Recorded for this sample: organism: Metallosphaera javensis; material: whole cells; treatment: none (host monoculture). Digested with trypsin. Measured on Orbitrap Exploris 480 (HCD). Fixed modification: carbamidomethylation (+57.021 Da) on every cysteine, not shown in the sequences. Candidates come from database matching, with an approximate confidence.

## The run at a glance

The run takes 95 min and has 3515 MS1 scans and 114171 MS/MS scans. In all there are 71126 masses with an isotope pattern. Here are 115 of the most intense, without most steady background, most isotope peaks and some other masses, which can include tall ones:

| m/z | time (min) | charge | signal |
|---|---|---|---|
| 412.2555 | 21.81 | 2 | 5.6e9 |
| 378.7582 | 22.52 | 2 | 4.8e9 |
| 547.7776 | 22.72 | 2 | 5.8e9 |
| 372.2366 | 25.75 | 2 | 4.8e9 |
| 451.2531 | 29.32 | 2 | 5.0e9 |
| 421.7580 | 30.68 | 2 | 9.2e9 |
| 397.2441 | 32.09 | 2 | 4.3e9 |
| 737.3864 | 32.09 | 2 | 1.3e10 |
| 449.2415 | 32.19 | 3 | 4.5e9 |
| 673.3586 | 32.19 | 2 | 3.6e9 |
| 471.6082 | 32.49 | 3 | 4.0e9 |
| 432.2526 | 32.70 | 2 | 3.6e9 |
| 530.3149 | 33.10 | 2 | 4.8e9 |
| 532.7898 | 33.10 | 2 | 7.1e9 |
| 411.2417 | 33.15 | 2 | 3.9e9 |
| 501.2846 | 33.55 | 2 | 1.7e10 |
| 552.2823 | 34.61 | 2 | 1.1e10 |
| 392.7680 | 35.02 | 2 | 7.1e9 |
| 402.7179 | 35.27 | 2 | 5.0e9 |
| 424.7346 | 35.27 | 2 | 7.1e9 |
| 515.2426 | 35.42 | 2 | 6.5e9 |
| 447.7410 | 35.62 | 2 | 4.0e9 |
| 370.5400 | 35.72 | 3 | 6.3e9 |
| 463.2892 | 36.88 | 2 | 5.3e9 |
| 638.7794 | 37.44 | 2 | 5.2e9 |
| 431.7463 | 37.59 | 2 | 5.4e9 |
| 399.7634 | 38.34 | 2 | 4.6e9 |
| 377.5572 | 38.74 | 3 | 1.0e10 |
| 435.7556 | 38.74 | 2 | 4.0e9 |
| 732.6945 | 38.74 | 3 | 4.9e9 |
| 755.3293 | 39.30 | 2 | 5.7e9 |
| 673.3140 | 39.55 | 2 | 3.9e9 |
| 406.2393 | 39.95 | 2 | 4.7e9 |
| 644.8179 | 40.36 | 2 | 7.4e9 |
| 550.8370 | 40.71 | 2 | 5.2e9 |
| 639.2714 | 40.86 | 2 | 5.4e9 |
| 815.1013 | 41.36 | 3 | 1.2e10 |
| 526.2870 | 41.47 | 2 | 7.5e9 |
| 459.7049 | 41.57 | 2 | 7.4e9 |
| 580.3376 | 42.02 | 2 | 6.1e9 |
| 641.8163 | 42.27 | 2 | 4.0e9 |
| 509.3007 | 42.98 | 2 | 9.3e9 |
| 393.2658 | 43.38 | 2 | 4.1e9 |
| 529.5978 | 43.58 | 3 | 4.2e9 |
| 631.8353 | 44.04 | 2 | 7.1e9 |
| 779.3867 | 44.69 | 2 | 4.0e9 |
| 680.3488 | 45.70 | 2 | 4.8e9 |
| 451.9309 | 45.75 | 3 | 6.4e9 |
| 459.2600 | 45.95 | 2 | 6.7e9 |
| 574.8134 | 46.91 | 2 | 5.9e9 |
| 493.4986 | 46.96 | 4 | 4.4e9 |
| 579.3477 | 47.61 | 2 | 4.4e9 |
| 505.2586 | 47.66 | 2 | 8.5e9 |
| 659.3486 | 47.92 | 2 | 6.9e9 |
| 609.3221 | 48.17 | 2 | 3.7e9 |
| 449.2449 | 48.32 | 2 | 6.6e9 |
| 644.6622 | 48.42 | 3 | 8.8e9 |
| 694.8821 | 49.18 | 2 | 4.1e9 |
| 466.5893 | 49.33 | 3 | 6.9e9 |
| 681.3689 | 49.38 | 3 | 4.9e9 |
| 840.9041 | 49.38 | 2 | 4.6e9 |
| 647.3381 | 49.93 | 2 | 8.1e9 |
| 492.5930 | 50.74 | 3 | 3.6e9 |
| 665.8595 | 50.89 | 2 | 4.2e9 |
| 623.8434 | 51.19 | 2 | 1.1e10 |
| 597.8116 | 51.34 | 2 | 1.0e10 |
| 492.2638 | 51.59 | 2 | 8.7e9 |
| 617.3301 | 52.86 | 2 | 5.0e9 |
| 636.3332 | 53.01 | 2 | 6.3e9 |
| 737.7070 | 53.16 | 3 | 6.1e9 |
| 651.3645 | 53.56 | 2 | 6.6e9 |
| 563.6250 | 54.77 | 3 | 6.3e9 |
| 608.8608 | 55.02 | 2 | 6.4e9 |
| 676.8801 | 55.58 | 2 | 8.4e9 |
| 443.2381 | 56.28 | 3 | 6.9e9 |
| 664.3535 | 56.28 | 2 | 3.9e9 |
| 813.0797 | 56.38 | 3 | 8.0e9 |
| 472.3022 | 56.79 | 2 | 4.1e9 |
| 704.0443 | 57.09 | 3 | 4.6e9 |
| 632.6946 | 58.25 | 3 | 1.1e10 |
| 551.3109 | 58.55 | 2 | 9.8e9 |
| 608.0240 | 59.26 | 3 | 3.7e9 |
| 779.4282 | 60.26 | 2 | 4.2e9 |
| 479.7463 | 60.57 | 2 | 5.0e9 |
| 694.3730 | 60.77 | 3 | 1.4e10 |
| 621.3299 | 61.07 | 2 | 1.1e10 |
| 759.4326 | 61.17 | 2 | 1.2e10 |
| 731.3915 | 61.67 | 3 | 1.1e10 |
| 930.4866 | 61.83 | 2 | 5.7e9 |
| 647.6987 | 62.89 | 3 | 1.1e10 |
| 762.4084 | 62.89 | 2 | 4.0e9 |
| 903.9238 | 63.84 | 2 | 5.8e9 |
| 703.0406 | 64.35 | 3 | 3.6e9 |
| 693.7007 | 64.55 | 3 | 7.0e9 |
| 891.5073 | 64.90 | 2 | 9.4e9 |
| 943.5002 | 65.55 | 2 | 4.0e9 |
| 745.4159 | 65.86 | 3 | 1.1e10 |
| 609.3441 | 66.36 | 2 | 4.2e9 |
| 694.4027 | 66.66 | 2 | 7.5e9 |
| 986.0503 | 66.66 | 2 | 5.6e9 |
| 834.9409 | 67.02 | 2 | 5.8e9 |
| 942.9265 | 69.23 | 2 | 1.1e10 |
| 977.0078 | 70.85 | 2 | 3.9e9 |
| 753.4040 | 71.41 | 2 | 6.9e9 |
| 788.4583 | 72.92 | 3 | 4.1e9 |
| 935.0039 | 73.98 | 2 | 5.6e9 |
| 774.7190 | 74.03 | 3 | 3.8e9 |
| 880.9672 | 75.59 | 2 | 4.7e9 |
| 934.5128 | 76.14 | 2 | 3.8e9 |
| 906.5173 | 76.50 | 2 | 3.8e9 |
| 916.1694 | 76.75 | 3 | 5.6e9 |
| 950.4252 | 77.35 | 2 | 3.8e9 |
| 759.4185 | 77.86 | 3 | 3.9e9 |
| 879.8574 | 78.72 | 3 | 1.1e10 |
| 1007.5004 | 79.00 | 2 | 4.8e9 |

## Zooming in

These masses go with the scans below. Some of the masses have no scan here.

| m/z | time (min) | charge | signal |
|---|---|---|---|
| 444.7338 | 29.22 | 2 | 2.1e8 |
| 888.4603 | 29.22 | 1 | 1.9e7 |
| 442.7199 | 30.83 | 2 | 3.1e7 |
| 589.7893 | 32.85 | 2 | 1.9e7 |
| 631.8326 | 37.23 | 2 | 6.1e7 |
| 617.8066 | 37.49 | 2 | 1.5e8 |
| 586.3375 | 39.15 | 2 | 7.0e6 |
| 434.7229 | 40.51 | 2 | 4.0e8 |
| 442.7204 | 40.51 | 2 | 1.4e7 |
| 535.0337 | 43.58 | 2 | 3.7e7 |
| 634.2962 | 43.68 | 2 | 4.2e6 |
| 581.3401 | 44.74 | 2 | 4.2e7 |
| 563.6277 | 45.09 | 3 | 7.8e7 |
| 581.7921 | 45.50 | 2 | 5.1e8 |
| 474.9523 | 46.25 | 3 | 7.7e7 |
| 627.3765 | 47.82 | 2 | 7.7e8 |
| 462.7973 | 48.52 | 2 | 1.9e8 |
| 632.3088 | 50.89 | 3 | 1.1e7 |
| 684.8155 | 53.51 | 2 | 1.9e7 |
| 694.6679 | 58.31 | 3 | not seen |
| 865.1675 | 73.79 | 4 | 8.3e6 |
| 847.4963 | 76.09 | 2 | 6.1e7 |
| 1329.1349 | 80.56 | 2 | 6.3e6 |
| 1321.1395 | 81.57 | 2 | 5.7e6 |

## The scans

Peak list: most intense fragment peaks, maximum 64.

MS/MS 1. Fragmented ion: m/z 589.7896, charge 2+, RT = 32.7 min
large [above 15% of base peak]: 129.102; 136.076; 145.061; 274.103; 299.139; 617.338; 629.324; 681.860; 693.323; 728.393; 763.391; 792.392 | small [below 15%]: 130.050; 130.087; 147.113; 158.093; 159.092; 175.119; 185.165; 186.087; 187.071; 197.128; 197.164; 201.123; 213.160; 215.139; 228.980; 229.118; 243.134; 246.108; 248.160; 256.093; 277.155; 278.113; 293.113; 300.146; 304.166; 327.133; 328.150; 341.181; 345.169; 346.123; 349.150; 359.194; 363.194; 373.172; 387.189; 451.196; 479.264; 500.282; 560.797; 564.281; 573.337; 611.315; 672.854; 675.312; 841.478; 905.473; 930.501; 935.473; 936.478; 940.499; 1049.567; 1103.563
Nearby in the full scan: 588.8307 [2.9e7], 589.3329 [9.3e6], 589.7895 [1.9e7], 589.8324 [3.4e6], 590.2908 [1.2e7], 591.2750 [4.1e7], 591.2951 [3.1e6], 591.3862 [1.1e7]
Fragment annotation:
- 175.119: y1 +R
- 451.196: y3 +M[+15.9949]E
- 564.281: y4 +I
- 693.323: y5 +E
- 792.392: y6 +V
- 905.473: y7 +I
- 145.061: b2 +SG
- 274.103: b3 +E
- 387.189: b4 +I
- 158.093: y1-NH3
- 500.282: y4-CH4SO
- 629.324: y5-CH4SO
- 675.312: y5-H2O
- 728.393: y6-CH4SO
- 841.478: y7-CH4SO
- 256.093: b3-H2O
- 246.108: a3
- 359.194: a4
Peptide candidates:
1) SGEIVEIM[+15.9949]ER [0.99]

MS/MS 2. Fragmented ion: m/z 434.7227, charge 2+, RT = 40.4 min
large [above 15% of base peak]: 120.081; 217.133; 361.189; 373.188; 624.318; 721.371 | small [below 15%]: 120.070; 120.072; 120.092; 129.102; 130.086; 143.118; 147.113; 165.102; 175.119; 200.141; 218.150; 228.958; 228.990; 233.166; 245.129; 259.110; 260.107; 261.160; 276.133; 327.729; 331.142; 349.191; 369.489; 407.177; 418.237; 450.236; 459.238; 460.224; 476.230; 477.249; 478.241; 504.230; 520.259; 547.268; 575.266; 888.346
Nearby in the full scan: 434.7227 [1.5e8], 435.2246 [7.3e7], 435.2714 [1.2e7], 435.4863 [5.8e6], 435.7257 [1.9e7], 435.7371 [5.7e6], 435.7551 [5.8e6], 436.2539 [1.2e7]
Fragment annotation:
- 147.113: y1 +K
- 218.150: y2 +A
- 349.191: y3 +M
- 477.249: y4 +Q
- 624.318: y5 +F
- 721.371: y6 +P
- 361.189: y6(2+)
- 245.129: b2 +FP
- 520.259: b4 +FQ
- 129.102: y1-H2O
- 130.086: y1-NH3
- 200.141: y2-H2O
- 459.238: y4-H2O
- 460.224: y4-NH3
- 217.133: a2
- 260.107: int(QM)
- 276.133: int(FQ)
- 331.142: int(QMA)
- 373.188: int(PFQ)
- 407.177: int(FQM)
- 504.230: int(PFQM)
- 575.266: int(PFQMA)
- 120.081: imm. F
Peptide candidates:
1) FPFQMAK [0.99]

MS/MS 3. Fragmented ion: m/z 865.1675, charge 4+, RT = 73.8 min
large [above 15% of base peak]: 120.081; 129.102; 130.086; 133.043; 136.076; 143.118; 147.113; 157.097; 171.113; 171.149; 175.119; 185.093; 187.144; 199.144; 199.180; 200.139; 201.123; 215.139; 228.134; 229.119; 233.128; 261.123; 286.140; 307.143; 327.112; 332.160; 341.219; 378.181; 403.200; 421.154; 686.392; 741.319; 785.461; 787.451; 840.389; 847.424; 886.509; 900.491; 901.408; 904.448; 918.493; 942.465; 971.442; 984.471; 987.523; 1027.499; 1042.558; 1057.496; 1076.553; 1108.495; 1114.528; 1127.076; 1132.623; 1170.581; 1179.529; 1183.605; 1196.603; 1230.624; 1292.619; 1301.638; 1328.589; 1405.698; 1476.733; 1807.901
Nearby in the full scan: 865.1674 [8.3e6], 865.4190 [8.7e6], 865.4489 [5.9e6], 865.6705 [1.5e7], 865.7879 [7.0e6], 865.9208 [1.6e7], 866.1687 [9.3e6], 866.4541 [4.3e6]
Fragment annotation:
- 147.113: y1 +K
- 307.143: y2 +C
- 378.181: y3 +A
- 741.319: y6 +AYE
- 840.389: y7 +V
- 971.442: y8 +M
- 1108.495: y9 +H
- 1179.529: y10 +A
- 1292.619: y11 +L
- 1405.698: y12 +L
- 1476.733: y13 +A
- 1807.901: y16 +PYA
- 904.448: y16(2+)
- 984.471: y17(2+) +C
- 1114.528: y19(2+) +PY
- 686.392: b6
- 785.461: b7 +V
- 886.509: b8 +T
- 1230.624: b11 +PSC
- 1027.499: b27(3+)
- 129.102: y1-H2O
- 130.086: y1-NH3
- 1328.589: y23-NH3(2+)
- 143.118: int(VA-CO)
- 157.097: int(PS-CO)
- 171.113: int(VA)
- 185.093: int(PS)
- 201.123: int(VT)
- 229.119: int(VE)
- 233.128: int(PY-CO)
- 261.123: int(PY)
- 286.140: int(TPS)
- 332.160: int(PYA)
- 403.200: int(PYAA)
- 421.154: int(CPY)
- 133.043: imm. C(cam)
- 136.076: imm. Y
Peptide candidates:
1) VKVEVMVTPSCPYCPYAALLAHMVAYEACK [0.98]

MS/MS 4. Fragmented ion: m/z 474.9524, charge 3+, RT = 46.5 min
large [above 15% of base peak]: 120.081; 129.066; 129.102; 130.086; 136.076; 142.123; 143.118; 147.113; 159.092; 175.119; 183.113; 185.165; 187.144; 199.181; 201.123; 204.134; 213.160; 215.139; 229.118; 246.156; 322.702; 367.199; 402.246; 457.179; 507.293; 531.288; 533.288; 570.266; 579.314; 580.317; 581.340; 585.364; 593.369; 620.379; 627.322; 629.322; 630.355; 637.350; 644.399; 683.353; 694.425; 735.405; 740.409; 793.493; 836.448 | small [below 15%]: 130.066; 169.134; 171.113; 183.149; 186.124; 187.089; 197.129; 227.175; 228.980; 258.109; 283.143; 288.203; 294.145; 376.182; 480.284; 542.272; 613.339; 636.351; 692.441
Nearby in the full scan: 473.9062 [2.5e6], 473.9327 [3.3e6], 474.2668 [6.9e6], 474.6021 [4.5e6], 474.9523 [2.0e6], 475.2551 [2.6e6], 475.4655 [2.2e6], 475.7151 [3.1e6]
Fragment annotation:
- 175.119: y1 +R
- 288.203: y2 +I
- 402.246: y3 +N
- 531.288: y4 +E
- 630.355: y5 +V
- 581.340: b5
- 694.425: b6 +L
- 793.493: b7 +V
Peptide candidates:
1) VVRPD[+14.0157]LVVENIR [0.60]
2) VVR[+14.0157]PDLVVENIR [0.25]

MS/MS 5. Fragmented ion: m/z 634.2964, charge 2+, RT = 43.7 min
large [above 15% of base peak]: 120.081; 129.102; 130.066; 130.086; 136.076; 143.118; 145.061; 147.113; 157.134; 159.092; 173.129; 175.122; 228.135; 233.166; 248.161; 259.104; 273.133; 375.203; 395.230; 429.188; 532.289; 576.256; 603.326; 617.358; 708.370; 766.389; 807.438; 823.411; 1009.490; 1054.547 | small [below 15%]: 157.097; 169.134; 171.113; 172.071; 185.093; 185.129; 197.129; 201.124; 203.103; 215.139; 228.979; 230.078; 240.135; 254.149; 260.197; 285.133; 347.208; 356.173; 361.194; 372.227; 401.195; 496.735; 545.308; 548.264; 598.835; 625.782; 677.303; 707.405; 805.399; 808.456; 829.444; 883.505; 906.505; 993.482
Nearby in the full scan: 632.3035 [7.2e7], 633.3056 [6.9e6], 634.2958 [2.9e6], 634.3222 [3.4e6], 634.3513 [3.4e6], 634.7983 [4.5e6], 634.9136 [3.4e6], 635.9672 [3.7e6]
Fragment annotation:
- 147.113: y1 +K
- 248.161: y2 +T
- 395.230: y3 +F
- 532.289: y4 +H
- 603.326: y5 +A
- 766.389: y6 +Y
- 823.411: y7 +G
- 1009.490: y8 +W
- 145.061: b2 +SG
- 259.104: b3 +N
- 129.102: y1-H2O
- 130.086: y1-NH3
- 805.399: y7-H2O
- 496.735: y8-NH3(2+)
- 625.782: precursor-NH3(2+)
- 172.071: int(GN)
- 285.133: int(HF)
- 356.173: int(AHF)
- 429.188: int(GYAH)
- 120.081: imm. F
- 136.076: imm. Y
- 159.092: imm. W
Peptide candidates:
1) SGNWGYAHFTK [0.99]

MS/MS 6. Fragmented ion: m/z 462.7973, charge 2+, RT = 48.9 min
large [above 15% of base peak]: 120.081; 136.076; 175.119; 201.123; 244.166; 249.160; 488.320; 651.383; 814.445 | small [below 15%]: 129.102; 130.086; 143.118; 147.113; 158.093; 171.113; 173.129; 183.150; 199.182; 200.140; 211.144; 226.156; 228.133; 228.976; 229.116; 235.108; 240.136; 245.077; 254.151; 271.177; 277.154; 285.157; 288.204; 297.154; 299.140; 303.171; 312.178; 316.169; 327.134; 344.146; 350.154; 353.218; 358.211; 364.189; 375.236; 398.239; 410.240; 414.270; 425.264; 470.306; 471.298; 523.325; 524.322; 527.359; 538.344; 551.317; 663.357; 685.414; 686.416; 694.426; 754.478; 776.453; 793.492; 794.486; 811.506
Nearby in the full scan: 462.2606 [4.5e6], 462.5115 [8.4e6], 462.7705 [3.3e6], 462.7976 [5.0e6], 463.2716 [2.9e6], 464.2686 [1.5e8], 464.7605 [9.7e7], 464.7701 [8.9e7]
Fragment annotation:
- 147.113: y1 +K
- 244.166: y2 +P
- 414.270: y4 +GL
- 527.359: y5 +L
- 754.478: y7 +NL
- 811.506: y8 +G
- 171.113: b2 +IG
- 285.157: b3 +N
- 398.239: b4 +L
- 129.102: y1-H2O
- 130.086: y1-NH3
- 226.156: y2-H2O
- 794.486: y8-NH3
- 551.317: b6-NH3
- 143.118: a2
Peptide candidates:
1) IGNLLGLPK [0.90]

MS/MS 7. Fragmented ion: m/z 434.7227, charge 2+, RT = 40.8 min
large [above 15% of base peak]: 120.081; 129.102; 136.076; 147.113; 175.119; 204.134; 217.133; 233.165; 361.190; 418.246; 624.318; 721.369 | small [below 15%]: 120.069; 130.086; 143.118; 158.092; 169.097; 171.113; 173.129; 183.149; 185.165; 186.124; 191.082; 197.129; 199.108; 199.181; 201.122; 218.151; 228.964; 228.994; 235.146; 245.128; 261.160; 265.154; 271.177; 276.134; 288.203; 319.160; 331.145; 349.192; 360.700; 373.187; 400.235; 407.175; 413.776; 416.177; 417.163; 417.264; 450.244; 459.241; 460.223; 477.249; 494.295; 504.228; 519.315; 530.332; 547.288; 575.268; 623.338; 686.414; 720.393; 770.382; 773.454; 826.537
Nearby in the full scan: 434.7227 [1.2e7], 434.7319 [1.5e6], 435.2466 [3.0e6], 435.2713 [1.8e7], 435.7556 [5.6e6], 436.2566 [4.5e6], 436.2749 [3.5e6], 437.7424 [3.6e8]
Same precursor as scan 2 and at about the same time. The peaks in common include that scan's b2, y1, y2, y3, y4, y5, y6 and y6(2+).
Fragment annotation:
- 147.113: y1 +K
- 218.151: y2 +A
- 349.192: y3 +M
- 477.249: y4 +Q
- 624.318: y5 +F
- 721.369: y6 +P
- 361.190: y6(2+)
- 245.128: b2 +FP
- 129.102: y1-H2O
- 130.086: y1-NH3
- 201.122: y2-NH3
- 459.241: y4-H2O
- 460.223: y4-NH3
- 217.133: a2
- 331.145: int(QMA)
- 373.187: int(PFQ)
- 407.175: int(FQM)
- 504.228: int(PFQM)
- 575.268: int(PFQMA)
- 120.081: imm. F
Peptide candidates:
1) FPFQMAK [0.99]

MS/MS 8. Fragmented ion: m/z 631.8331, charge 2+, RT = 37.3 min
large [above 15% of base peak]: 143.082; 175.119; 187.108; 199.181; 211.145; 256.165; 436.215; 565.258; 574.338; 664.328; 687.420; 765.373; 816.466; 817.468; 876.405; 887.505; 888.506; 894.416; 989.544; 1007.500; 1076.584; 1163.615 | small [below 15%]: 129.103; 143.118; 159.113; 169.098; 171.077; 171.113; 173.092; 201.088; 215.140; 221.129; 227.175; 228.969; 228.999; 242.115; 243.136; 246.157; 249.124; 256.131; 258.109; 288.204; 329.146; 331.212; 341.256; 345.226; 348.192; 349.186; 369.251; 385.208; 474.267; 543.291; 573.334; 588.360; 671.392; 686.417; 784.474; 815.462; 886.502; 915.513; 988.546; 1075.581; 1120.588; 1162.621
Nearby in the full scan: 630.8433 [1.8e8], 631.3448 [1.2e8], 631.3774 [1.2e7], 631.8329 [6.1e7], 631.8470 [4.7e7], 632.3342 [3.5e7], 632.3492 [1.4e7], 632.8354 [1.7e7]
Fragment annotation:
- 175.119: y1 +R
- 349.186: y3 +SS
- 436.215: y4 +S
- 565.258: y5 +E
- 664.328: y6 +V
- 765.373: y7 +T
- 894.416: y8 +E
- 1007.500: y9 +I
- 1120.588: y10 +L
- 143.082: b2 +AA
- 256.165: b3 +L
- 369.251: b4 +I
- 876.405: y8-H2O
- 341.256: a4
- 199.181: int(LI-CO)
- 227.175: int(LI)
Peptide candidates:
1) AALIETVESSSR [0.99]
Looks chimeric with: VSSTAEIVEVAR (2+), giving b2 187.108, y2 246.157, y3 345.226, y4 474.267, y5 573.334, y6 686.417, y7 815.462, y8 886.502

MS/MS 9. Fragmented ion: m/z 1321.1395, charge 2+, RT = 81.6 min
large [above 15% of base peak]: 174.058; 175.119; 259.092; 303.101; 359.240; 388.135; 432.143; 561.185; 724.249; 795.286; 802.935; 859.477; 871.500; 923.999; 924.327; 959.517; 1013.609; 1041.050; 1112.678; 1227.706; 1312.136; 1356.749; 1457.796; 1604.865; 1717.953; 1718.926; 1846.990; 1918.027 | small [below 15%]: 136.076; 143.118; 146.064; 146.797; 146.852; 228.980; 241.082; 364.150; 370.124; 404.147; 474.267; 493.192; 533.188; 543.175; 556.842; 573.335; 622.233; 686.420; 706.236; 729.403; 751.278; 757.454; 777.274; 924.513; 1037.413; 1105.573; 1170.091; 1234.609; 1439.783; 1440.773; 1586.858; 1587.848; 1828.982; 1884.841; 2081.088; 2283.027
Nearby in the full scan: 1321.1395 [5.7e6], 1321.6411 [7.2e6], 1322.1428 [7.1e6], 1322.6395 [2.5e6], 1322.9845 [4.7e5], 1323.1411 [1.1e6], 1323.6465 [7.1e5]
Fragment annotation:
- 175.119: y1 +R
- 359.240: y3 +AL
- 474.267: y4 +D
- 573.335: y5 +V
- 686.420: y6 +L
- 757.454: y7 +A
- 871.500: y8 +N
- 1227.706: y11 +EVK
- 1356.749: y12 +E
- 1457.796: y13 +T
- 729.403: y13(2+)
- 1604.865: y14 +F
- 802.935: y14(2+)
- 1717.953: y15 +L
- 859.477: y15(2+)
- 1846.990: y16 +E
- 923.999: y16(2+)
- 1918.027: y17 +A
- 959.517: y17(2+)
- 2081.088: y18 +Y
- 1041.050: y18(2+)
- 1105.573: y19(2+) +E
- 1170.091: y20(2+) +E
- 1234.609: y21(2+) +E
- 174.058: b1 +[+42.0106]-M
- 303.101: b2 +E
- 432.143: b3 +E
- 561.185: b4 +E
- 724.249: b5 +Y
- 795.286: b6 +A
- 924.327: b7 +E
- 1037.413: b8 +L
- 2283.027: b19
- 1439.783: y13-H2O
- 1440.773: y13-NH3
- 1586.858: y14-H2O
- 1587.848: y14-NH3
- 1828.982: y16-H2O
- 543.175: b4-H2O
- 706.236: b5-H2O
- 777.274: b6-H2O
- 146.064: a1
- 404.147: a3
- 533.188: a4
- 1312.136: precursor-H2O(2+)
- 241.082: int(EE-H2O)
- 259.092: int(EE)
- 364.150: int(EYA)
- 370.124: int(EEE-H2O)
- 388.135: int(EEE)
- 493.192: int(EEYA)
- 136.076: imm. Y
Peptide candidates:
1) [+42.0106]-MEEEYAELFTEEVKNALVDALR [0.99]

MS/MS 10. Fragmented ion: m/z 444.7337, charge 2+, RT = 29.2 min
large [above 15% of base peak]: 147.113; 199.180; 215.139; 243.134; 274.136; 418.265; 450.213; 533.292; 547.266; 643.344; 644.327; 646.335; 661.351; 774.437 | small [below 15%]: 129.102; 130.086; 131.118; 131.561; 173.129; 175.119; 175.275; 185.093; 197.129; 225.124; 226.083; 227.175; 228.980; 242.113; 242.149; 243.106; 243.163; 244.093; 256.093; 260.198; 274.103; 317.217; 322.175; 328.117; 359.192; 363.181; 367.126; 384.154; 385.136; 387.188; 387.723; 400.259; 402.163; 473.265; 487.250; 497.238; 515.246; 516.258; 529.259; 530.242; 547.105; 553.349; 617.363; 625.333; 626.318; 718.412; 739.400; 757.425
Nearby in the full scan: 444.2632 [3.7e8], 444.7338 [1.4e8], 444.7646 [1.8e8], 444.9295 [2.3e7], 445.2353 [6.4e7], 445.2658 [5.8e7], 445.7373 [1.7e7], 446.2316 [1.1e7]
Fragment annotation:
- 175.119: y1 +R
- 363.181: y3 +GM
- 450.213: y4 +S
- 547.266: y5 +P
- 274.136: y5(2+)
- 646.335: y6 +V
- 243.134: b2 +EI
- 529.259: y5-H2O
- 530.242: y5-NH3
- 225.124: b2-H2O
- 215.139: a2
- 242.113: int(PSG)
Peptide candidates:
1) EIVPSGMR [0.85]

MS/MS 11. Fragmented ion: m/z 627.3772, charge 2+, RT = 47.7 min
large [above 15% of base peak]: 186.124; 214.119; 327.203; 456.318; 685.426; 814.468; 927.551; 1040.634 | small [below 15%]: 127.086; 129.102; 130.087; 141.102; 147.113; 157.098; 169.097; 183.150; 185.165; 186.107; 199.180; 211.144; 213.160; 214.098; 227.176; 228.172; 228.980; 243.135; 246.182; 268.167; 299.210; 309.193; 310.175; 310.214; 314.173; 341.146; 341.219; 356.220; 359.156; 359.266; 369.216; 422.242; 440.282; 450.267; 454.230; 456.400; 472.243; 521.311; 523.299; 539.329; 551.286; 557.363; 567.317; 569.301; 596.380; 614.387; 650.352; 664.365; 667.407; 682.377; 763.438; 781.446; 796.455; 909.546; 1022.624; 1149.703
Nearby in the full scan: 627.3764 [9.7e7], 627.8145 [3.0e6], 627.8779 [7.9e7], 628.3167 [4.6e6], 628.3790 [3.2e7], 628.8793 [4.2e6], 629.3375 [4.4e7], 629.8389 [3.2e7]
Fragment annotation:
- 147.113: y1 +K
- 246.182: y2 +V
- 359.266: y3 +L
- 456.318: y4 +P
- 557.363: y5 +T
- 614.387: y6 +G
- 685.426: y7 +A
- 814.468: y8 +E
- 927.551: y9 +I
- 1040.634: y10 +I
- 214.119: b2 +NV
- 327.203: b3 +I
- 440.282: b4 +I
- 129.102: y1-H2O
- 130.087: y1-NH3
- 228.172: y2-H2O
- 596.380: y6-H2O
- 796.455: y8-H2O
- 909.546: y9-H2O
- 1022.624: y10-H2O
- 309.193: b3-H2O
- 310.175: b3-NH3
- 186.124: a2
- 299.210: a3
- 183.150: int(PL-CO)
- 185.165: int(VI-CO)
- 199.180: int(II-CO)
- 211.144: int(PL)
- 213.160: int(VI)
- 227.176: int(II)
- 243.135: int(IE)
- 310.214: int(PLV)
- 314.173: int(IEA)
- 356.220: int(IIE)
- 359.156: int(EAGT)
- 369.216: int(GTPL)
Peptide candidates:
1) NVIIEAGTPLVK [0.99]

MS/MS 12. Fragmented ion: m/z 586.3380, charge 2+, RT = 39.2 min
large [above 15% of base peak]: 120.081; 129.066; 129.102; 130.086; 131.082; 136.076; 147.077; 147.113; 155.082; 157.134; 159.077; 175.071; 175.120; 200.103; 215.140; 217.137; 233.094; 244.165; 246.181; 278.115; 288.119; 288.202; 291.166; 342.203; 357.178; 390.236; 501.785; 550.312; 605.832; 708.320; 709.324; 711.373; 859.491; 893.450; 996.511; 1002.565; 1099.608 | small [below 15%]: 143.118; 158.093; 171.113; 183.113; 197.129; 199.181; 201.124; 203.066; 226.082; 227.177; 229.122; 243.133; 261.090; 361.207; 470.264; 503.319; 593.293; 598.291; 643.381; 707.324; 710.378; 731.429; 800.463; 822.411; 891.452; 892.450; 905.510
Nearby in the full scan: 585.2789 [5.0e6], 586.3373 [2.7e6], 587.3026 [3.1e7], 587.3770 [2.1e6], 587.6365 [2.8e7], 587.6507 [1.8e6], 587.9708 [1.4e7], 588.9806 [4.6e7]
Fragment annotation:
- 147.113: y1 +K
- 291.166: y3 +SG
- 390.236: y4 +V
- 503.319: y5 +I
- 731.429: y7 +EV
- 859.491: y9 +GA
- 129.066: b2 +AG
- 200.103: b3 +A
- 129.102: y1-H2O
- 130.086: y1-NH3
Peptide candidates:
1) AGALGAEVIVSGK [0.99]

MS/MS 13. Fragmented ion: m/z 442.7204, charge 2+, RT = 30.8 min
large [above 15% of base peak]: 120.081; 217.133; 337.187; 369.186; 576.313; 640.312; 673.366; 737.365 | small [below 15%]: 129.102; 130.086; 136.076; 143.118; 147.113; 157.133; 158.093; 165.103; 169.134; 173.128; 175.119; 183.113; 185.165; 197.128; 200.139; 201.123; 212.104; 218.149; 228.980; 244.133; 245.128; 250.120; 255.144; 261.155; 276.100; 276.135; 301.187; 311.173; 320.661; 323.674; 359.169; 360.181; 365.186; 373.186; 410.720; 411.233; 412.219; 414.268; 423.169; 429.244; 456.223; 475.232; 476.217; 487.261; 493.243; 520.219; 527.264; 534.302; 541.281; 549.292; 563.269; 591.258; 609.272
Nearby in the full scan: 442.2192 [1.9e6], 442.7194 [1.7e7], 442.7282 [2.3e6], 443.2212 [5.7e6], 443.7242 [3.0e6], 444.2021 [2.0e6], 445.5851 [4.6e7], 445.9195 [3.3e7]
Against scan 2, this peptide measures about 16.00 Da heavier. Recurring here: scan 2's b2, y1 and y2. Moved by the same mass, divided by the ion's charge: that scan's y3 to 365.186, y4 to 493.243, y5 to 640.312, y6 to 737.365, y6(2+) to 369.186.
Fragment annotation:
- 147.113: y1 +K
- 218.149: y2 +A
- 365.186: y3 +M[+15.9949]
- 493.243: y4 +Q
- 640.312: y5 +F
- 320.661: y5(2+)
- 737.365: y6 +P
- 369.186: y6(2+)
- 245.128: b2 +FP
- 129.102: y1-H2O
- 130.086: y1-NH3
- 200.139: y2-H2O
- 201.123: y2-NH3
- 301.187: y3-CH4SO
- 429.244: y4-CH4SO
- 475.232: y4-H2O
- 476.217: y4-NH3
- 576.313: y5-CH4SO
- 673.366: y6-CH4SO
- 337.187: y6-CH4SO(2+)
- 217.133: a2
- 410.720: precursor-CH4SO(2+)
- 276.100: int(QM[+15.9949])
- 276.135: int(FQ)
- 373.186: int(PFQ)
- 423.169: int(FQM[+15.9949])
- 520.219: int(PFQM[+15.9949])
- 591.258: int(PFQM[+15.9949]A)
- 120.081: imm. F
Peptide candidates:
1) FPFQM[+15.9949]AK [0.99]

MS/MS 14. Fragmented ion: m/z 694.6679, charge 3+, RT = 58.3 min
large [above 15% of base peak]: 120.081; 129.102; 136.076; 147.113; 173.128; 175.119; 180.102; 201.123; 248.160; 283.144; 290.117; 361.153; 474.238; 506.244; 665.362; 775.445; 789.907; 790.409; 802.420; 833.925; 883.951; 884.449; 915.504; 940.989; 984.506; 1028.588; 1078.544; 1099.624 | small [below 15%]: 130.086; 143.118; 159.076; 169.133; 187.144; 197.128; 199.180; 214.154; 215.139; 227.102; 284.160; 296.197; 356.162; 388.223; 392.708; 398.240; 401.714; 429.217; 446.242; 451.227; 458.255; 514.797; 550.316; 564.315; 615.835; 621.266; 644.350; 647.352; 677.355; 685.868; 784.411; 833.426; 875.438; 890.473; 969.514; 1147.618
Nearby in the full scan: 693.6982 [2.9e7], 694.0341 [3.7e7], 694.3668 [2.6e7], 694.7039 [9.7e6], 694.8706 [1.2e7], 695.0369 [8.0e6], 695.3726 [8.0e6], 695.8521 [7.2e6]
Fragment annotation: nothing assigned
Peptide candidates: no confident match
Some peaks fit a peptide that may have been co-isolated: TGMALLHTLFER (2+), giving b2 159.076, y1 175.119, b3 290.117, b4 361.153, y3 451.227, b5 474.238, y4 564.315, y5 665.362, y6 802.420, y7 915.504, y8 1028.588, y9 1099.624

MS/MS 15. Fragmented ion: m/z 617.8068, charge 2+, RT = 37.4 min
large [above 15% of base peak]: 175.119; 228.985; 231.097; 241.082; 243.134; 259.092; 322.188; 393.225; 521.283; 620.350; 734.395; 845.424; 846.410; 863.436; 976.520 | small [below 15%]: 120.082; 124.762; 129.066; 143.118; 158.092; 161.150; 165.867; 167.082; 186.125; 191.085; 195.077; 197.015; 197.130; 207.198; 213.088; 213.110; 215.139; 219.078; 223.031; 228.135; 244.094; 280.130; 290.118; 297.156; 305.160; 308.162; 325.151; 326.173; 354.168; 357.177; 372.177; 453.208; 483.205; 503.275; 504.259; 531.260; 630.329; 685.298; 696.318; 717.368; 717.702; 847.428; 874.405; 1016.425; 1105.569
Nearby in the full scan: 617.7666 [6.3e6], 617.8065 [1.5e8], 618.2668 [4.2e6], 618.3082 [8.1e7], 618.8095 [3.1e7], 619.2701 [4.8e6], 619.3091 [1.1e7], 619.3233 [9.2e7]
Fragment annotation:
- 175.119: y1 +R
- 322.188: y2 +F
- 393.225: y3 +A
- 521.283: y4 +Q
- 620.350: y5 +V
- 734.395: y6 +N
- 863.436: y7 +E
- 976.520: y8 +I
- 1105.569: y9 +E
- 259.092: b2 +EE
- 372.177: b3 +I
- 158.092: y1-NH3
- 305.160: y2-NH3
- 503.275: y4-H2O
- 504.259: y4-NH3
- 717.368: y6-NH3
- 845.424: y7-H2O
- 846.410: y7-NH3
- 241.082: b2-H2O
- 354.168: b3-H2O
- 483.205: b4-H2O
- 696.318: b6-H2O
- 231.097: a2
- 215.139: int(EI-CO)
- 228.135: int(VQ)
- 243.134: int(EI)
- 244.094: int(EN)
- 357.177: int(IEN)
- 120.082: imm. F
Peptide candidates:
1) EEIENVQAFR [0.99]

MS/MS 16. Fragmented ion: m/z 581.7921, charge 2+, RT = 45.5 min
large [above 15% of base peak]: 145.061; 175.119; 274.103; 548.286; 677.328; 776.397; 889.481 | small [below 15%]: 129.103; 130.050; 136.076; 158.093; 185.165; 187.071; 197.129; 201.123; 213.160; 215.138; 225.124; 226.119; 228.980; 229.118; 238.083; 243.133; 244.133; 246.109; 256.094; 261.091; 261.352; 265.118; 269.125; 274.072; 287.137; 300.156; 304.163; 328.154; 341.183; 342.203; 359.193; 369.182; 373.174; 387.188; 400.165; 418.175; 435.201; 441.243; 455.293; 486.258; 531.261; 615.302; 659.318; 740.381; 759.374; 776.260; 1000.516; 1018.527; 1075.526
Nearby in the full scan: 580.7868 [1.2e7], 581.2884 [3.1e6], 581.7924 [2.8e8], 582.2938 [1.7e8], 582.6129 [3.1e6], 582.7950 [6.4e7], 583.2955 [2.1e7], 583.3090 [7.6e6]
Compared with scan 1, this peptide measures about 15.99 Da lighter. The peaks in common include that scan's b2, b3, b4 and y1. Moved by the same mass: scan 1's y3 to 435.201, y4 to 548.286, y5 to 677.328, y6 to 776.397, y7 to 889.481.
Fragment annotation:
- 175.119: y1 +R
- 304.163: y2 +E
- 435.201: y3 +M
- 548.286: y4 +I
- 677.328: y5 +E
- 776.397: y6 +V
- 889.481: y7 +I
- 1018.527: y8 +E
- 145.061: b2 +SG
- 274.103: b3 +E
- 387.188: b4 +I
- 486.258: b5 +V
- 615.302: b6 +E
- 158.093: y1-NH3
- 287.137: y2-NH3
- 418.175: y3-NH3
- 531.261: y4-NH3
- 659.318: y5-H2O
- 759.374: y6-NH3
- 1000.516: y8-H2O
- 256.094: b3-H2O
- 369.182: b4-H2O
- 246.109: a3
- 359.193: a4
- 185.165: int(IV-CO)
- 187.071: int(GE)
- 201.123: int(VE-CO)
- 213.160: int(IV)
- 215.138: int(EI-CO)
- 225.124: int(EI-H2O)
- 229.118: int(VE)
- 243.133: int(EI)
- 261.091: int(ME)
- 300.156: int(GEI)
- 342.203: int(EIV)
Peptide candidates:
1) SGEIVEIMER [0.99]

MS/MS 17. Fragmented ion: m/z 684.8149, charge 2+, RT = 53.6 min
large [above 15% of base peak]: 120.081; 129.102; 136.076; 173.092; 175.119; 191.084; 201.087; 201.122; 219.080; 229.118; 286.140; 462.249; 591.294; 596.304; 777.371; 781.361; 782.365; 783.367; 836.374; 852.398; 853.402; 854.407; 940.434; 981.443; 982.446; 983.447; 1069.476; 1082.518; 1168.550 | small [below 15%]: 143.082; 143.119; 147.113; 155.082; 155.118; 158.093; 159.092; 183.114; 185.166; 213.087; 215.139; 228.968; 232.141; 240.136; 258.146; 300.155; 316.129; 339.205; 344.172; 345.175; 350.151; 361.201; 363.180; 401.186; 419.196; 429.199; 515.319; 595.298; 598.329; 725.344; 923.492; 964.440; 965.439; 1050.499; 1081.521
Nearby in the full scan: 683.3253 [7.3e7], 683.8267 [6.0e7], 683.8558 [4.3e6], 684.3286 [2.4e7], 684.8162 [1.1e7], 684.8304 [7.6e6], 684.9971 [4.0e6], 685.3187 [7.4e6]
Fragment annotation:
- 175.119: y1 +R
- 232.141: y2 +G
- 363.180: y3 +M
- 462.249: y4 +V
- 591.294: y5 +E
- 777.371: y6 +W
- 940.434: y7 +Y
- 1069.476: y8 +E
- 1168.550: y9 +V
- 201.087: b2 +AE
- 300.155: b3 +V
- 429.199: b4 +E
- 158.093: y1-NH3
- 173.092: a2
- 136.076: imm. Y
- 159.092: imm. W
Peptide candidates:
1) AEVEYWEVMGR [0.99]

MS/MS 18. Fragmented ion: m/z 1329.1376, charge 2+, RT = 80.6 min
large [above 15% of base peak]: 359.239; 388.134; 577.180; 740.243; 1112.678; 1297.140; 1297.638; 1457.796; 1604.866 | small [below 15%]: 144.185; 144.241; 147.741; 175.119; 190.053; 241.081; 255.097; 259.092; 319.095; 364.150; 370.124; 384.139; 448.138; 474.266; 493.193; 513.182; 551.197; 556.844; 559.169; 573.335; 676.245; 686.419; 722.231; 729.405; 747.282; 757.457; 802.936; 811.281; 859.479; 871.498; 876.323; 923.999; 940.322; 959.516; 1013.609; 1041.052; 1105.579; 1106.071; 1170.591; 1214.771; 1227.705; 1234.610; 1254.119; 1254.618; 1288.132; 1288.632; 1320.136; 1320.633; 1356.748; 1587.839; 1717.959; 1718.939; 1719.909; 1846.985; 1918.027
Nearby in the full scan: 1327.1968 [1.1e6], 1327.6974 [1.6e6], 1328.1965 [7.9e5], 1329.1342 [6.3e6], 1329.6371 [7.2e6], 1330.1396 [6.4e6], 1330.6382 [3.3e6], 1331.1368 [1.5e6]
Compared with scan 9, this peptide measures about 16.00 Da heavier. Recurring here: scan 9's y15(2+), y16, y16(2+), y17, y17(2+), y18(2+), y19(2+) and y21(2+). Shifted by that mass: that scan's b1 to 190.053, b2 to 319.095, b3 to 448.138, b4 to 577.180, b5 to 740.243.
Fragment annotation:
- 175.119: y1 +R
- 359.239: y3 +AL
- 474.266: y4 +D
- 573.335: y5 +V
- 686.419: y6 +L
- 757.457: y7 +A
- 871.498: y8 +N
- 1227.705: y11 +EVK
- 1356.748: y12 +E
- 1457.796: y13 +T
- 729.405: y13(2+)
- 1604.866: y14 +F
- 802.936: y14(2+)
- 1717.959: y15 +L
- 859.479: y15(2+)
- 1846.985: y16 +E
- 923.999: y16(2+)
- 1918.027: y17 +A
- 959.516: y17(2+)
- 1041.052: y18(2+) +Y
- 1105.579: y19(2+) +E
- 1234.610: y21(2+) +EE
- 190.053: b1 +[+42.0106]-M[+15.9949]
- 319.095: b2 +E
- 448.138: b3 +E
- 577.180: b4 +E
- 740.243: b5 +Y
- 811.281: b6 +A
- 940.322: b7 +E
- 1587.839: y14-NH3
- 255.097: b2-CH4SO
- 384.139: b3-CH4SO
- 513.182: b4-CH4SO
- 559.169: b4-H2O
- 676.245: b5-CH4SO
- 722.231: b5-H2O
- 747.282: b6-CH4SO
- 876.323: b7-CH4SO
- 1297.140: precursor-CH4SO(2+)
- 1320.136: precursor-H2O(2+)
- 1320.633: precursor-NH3(2+)
- 241.081: int(EE-H2O)
- 259.092: int(EE)
- 364.150: int(EYA)
- 370.124: int(EEE-H2O)
- 388.134: int(EEE)
- 493.193: int(EEYA)
- 551.197: int(EEEY)
- 1297.638: precursor-CH4SO(2+) isotope
Peptide candidates:
1) [+42.0106]-M[+15.9949]EEEYAELFTEEVKNALVDALR [0.99]

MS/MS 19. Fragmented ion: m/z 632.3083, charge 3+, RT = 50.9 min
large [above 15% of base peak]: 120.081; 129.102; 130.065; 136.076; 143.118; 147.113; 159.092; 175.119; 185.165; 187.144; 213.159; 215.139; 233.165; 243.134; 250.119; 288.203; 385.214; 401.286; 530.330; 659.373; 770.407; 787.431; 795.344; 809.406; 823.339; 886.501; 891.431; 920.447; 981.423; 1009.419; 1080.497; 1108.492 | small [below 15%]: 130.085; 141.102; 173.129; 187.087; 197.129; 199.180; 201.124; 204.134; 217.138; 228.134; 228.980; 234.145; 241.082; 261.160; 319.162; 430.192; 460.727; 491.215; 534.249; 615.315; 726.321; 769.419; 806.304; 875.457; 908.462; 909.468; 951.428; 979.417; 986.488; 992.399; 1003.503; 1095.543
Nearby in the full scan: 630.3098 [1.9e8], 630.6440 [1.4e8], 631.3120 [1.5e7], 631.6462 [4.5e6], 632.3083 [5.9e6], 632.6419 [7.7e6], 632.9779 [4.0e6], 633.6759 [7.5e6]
Fragment annotation:
- 175.119: y1 +R
- 288.203: y2 +L
- 401.286: y3 +I
- 530.330: y4 +E
- 659.373: y5 +E
- 787.431: y6 +Q
- 886.501: y7 +V
- 809.406: y12(2+)
- 823.339: b6
- 1009.419: b7 +W
- 1108.492: b8 +V
- 769.419: y6-H2O
- 770.407: y6-NH3
- 385.214: y6-H2O(2+)
- 992.399: b7-NH3
- 250.119: a2
- 795.344: a6
- 981.423: a7
- 1080.497: a8
- 215.139: int(EI-CO)
- 228.134: int(VQ)
- 243.134: int(EI)
- 136.076: imm. Y
- 159.092: imm. W
Peptide candidates:
1) NYMREEWVQEEILR [0.99]

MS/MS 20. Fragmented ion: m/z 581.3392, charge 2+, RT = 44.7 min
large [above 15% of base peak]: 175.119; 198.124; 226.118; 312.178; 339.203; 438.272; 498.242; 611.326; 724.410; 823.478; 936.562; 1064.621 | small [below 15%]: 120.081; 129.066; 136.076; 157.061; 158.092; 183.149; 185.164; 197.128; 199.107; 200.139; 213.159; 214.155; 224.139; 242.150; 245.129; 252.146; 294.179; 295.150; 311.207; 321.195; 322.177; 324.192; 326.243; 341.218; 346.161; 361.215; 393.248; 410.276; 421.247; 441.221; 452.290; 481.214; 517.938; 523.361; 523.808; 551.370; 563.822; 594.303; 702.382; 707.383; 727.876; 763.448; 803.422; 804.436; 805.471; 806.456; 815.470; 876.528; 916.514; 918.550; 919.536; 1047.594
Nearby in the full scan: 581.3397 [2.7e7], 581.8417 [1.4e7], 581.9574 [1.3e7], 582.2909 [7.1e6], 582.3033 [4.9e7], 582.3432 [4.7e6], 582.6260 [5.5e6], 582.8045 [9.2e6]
Fragment annotation:
- 175.119: y1 +R
- 312.178: y2 +H
- 441.221: y3 +E
- 498.242: y4 +G
- 611.326: y5 +L
- 724.410: y6 +I
- 823.478: y7 +V
- 936.562: y8 +L
- 1064.621: y9 +Q
- 226.118: b2 +PQ
- 339.203: b3 +L
- 438.272: b4 +V
- 158.092: y1-NH3
- 295.150: y2-NH3
- 481.214: y4-NH3
- 594.303: y5-NH3
- 707.383: y6-NH3
- 805.471: y7-H2O
- 806.456: y7-NH3
- 918.550: y8-H2O
- 919.536: y8-NH3
- 1047.594: y9-NH3
- 523.808: y9-H2O(2+)
- 321.195: b3-H2O
- 322.177: b3-NH3
- 421.247: b4-NH3
- 198.124: a2
- 311.207: a3
- 410.276: a4
- 185.164: int(LV-CO)
- 213.159: int(LV)
- 214.155: int(QL-CO)
- 242.150: int(QL)
- 326.243: int(LVI)
- 341.218: int(QLV)
Peptide candidates:
1) PQLVILGEHR [0.99]

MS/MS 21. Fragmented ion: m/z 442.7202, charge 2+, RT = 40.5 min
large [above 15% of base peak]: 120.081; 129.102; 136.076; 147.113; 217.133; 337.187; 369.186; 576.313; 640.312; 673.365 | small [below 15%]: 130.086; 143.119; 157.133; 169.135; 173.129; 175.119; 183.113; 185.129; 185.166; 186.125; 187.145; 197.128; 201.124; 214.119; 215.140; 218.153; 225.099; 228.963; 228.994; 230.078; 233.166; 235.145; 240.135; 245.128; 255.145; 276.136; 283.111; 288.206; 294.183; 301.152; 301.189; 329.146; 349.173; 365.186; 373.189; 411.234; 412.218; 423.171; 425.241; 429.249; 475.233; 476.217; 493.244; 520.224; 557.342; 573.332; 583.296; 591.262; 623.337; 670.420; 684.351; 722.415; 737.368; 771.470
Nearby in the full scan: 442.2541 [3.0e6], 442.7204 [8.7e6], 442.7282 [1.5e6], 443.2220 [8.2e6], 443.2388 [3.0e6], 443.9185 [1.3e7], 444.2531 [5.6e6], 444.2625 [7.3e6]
The same precursor as scan 13, but 10 min later. Recurring here: that scan's b2, y1, y2, y3, y4, y5, y6 and y6(2+).
Fragment annotation:
- 147.113: y1 +K
- 218.153: y2 +A
- 365.186: y3 +M[+15.9949]
- 493.244: y4 +Q
- 640.312: y5 +F
- 737.368: y6 +P
- 369.186: y6(2+)
- 245.128: b2 +FP
- 129.102: y1-H2O
- 130.086: y1-NH3
- 201.124: y2-NH3
- 301.189: y3-CH4SO
- 429.249: y4-CH4SO
- 475.233: y4-H2O
- 476.217: y4-NH3
- 576.313: y5-CH4SO
- 673.365: y6-CH4SO
- 337.187: y6-CH4SO(2+)
- 217.133: a2
- 276.136: int(FQ)
- 373.189: int(PFQ)
- 423.171: int(FQM[+15.9949])
- 520.224: int(PFQM[+15.9949])
- 591.262: int(PFQM[+15.9949]A)
- 120.081: imm. F
Peptide candidates:
1) FPFQM[+15.9949]AK [0.99]

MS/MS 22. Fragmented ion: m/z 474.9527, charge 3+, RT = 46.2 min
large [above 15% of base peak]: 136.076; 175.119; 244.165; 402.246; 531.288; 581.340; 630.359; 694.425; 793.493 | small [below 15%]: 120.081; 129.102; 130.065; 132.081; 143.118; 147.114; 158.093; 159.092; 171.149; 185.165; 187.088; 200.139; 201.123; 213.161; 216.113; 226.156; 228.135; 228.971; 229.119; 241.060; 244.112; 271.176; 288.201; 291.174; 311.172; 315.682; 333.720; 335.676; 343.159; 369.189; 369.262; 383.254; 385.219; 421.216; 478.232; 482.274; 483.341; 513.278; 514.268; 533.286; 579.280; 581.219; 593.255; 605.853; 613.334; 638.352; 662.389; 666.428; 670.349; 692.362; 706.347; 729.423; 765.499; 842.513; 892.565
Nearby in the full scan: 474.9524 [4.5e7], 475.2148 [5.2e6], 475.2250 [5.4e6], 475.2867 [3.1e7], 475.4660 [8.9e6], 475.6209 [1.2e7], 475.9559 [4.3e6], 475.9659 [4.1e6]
Fragment annotation: nothing assigned
Peptide candidates: not identified

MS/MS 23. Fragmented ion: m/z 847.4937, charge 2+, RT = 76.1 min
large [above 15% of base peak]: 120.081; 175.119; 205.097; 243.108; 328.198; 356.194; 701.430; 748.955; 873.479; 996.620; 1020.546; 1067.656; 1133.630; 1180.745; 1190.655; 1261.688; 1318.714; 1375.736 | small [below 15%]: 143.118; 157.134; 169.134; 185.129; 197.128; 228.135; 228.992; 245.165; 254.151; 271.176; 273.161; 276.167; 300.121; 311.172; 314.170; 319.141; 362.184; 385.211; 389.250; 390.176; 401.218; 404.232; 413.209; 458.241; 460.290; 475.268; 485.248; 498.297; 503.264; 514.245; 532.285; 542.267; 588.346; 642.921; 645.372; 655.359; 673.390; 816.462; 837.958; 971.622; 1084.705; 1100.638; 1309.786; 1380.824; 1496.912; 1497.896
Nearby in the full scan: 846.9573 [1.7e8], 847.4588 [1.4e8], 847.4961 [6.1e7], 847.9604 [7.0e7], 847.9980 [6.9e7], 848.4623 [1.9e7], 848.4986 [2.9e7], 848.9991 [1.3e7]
Fragment annotation:
- 175.119: y1 +R
- 996.620: y9
- 1067.656: y10 +A
- 1180.745: y11 +L
- 1309.786: y12 +E
- 1380.824: y13 +A
- 185.129: b2 +AL
- 314.170: b3 +E
- 385.211: b4 +A
- 514.245: b5 +E
- 157.134: a2
Peptide candidates:
1) ALEAELAPILVLATNR [0.99]
Looks chimeric with: FGIGGAGLFGDLQALTR (2+), giving b2 205.097, y2 276.167, y3 389.250, y4 460.290, b6 503.264, y5 588.346, y6 701.430, y7 816.462, y8 873.479, y9 1020.546, y10 1133.630, y11 1190.655, y12 1261.688, y13 1318.714, y14 1375.736

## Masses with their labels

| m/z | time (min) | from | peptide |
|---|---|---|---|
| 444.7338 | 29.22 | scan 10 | EIVPSGMR |
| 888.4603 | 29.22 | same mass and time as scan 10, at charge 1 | EIVPSGMR |
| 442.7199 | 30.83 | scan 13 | FPFQM[+15.9949]AK |
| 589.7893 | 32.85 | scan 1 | SGEIVEIM[+15.9949]ER |
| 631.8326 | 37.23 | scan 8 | AALIETVESSSR |
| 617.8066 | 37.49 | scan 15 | EEIENVQAFR |
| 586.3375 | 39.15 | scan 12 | AGALGAEVIVSGK |
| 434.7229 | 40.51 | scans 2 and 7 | FPFQMAK |
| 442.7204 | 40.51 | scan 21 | FPFQM[+15.9949]AK |
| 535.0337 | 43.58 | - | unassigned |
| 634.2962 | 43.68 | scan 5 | SGNWGYAHFTK |
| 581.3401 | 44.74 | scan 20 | PQLVILGEHR |
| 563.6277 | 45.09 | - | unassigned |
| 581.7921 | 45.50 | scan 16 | SGEIVEIMER |
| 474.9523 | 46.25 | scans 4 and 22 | VVRPD[+14.0157]LVVENIR (site uncertain) |
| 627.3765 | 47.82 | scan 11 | NVIIEAGTPLVK |
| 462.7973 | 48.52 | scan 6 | IGNLLGLPK |
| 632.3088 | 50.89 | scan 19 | NYMREEWVQEEILR |
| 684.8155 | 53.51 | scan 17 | AEVEYWEVMGR |
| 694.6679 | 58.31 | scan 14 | unassigned |
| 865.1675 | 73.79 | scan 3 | VKVEVMVTPSCPYCPYAALLAHMVAYEACK |
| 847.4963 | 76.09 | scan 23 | ALEAELAPILVLATNR |
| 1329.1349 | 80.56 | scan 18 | [+42.0106]-M[+15.9949]EEEYAELFTEEVKNALVDALR |
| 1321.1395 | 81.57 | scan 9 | [+42.0106]-MEEEYAELFTEEVKNALVDALR |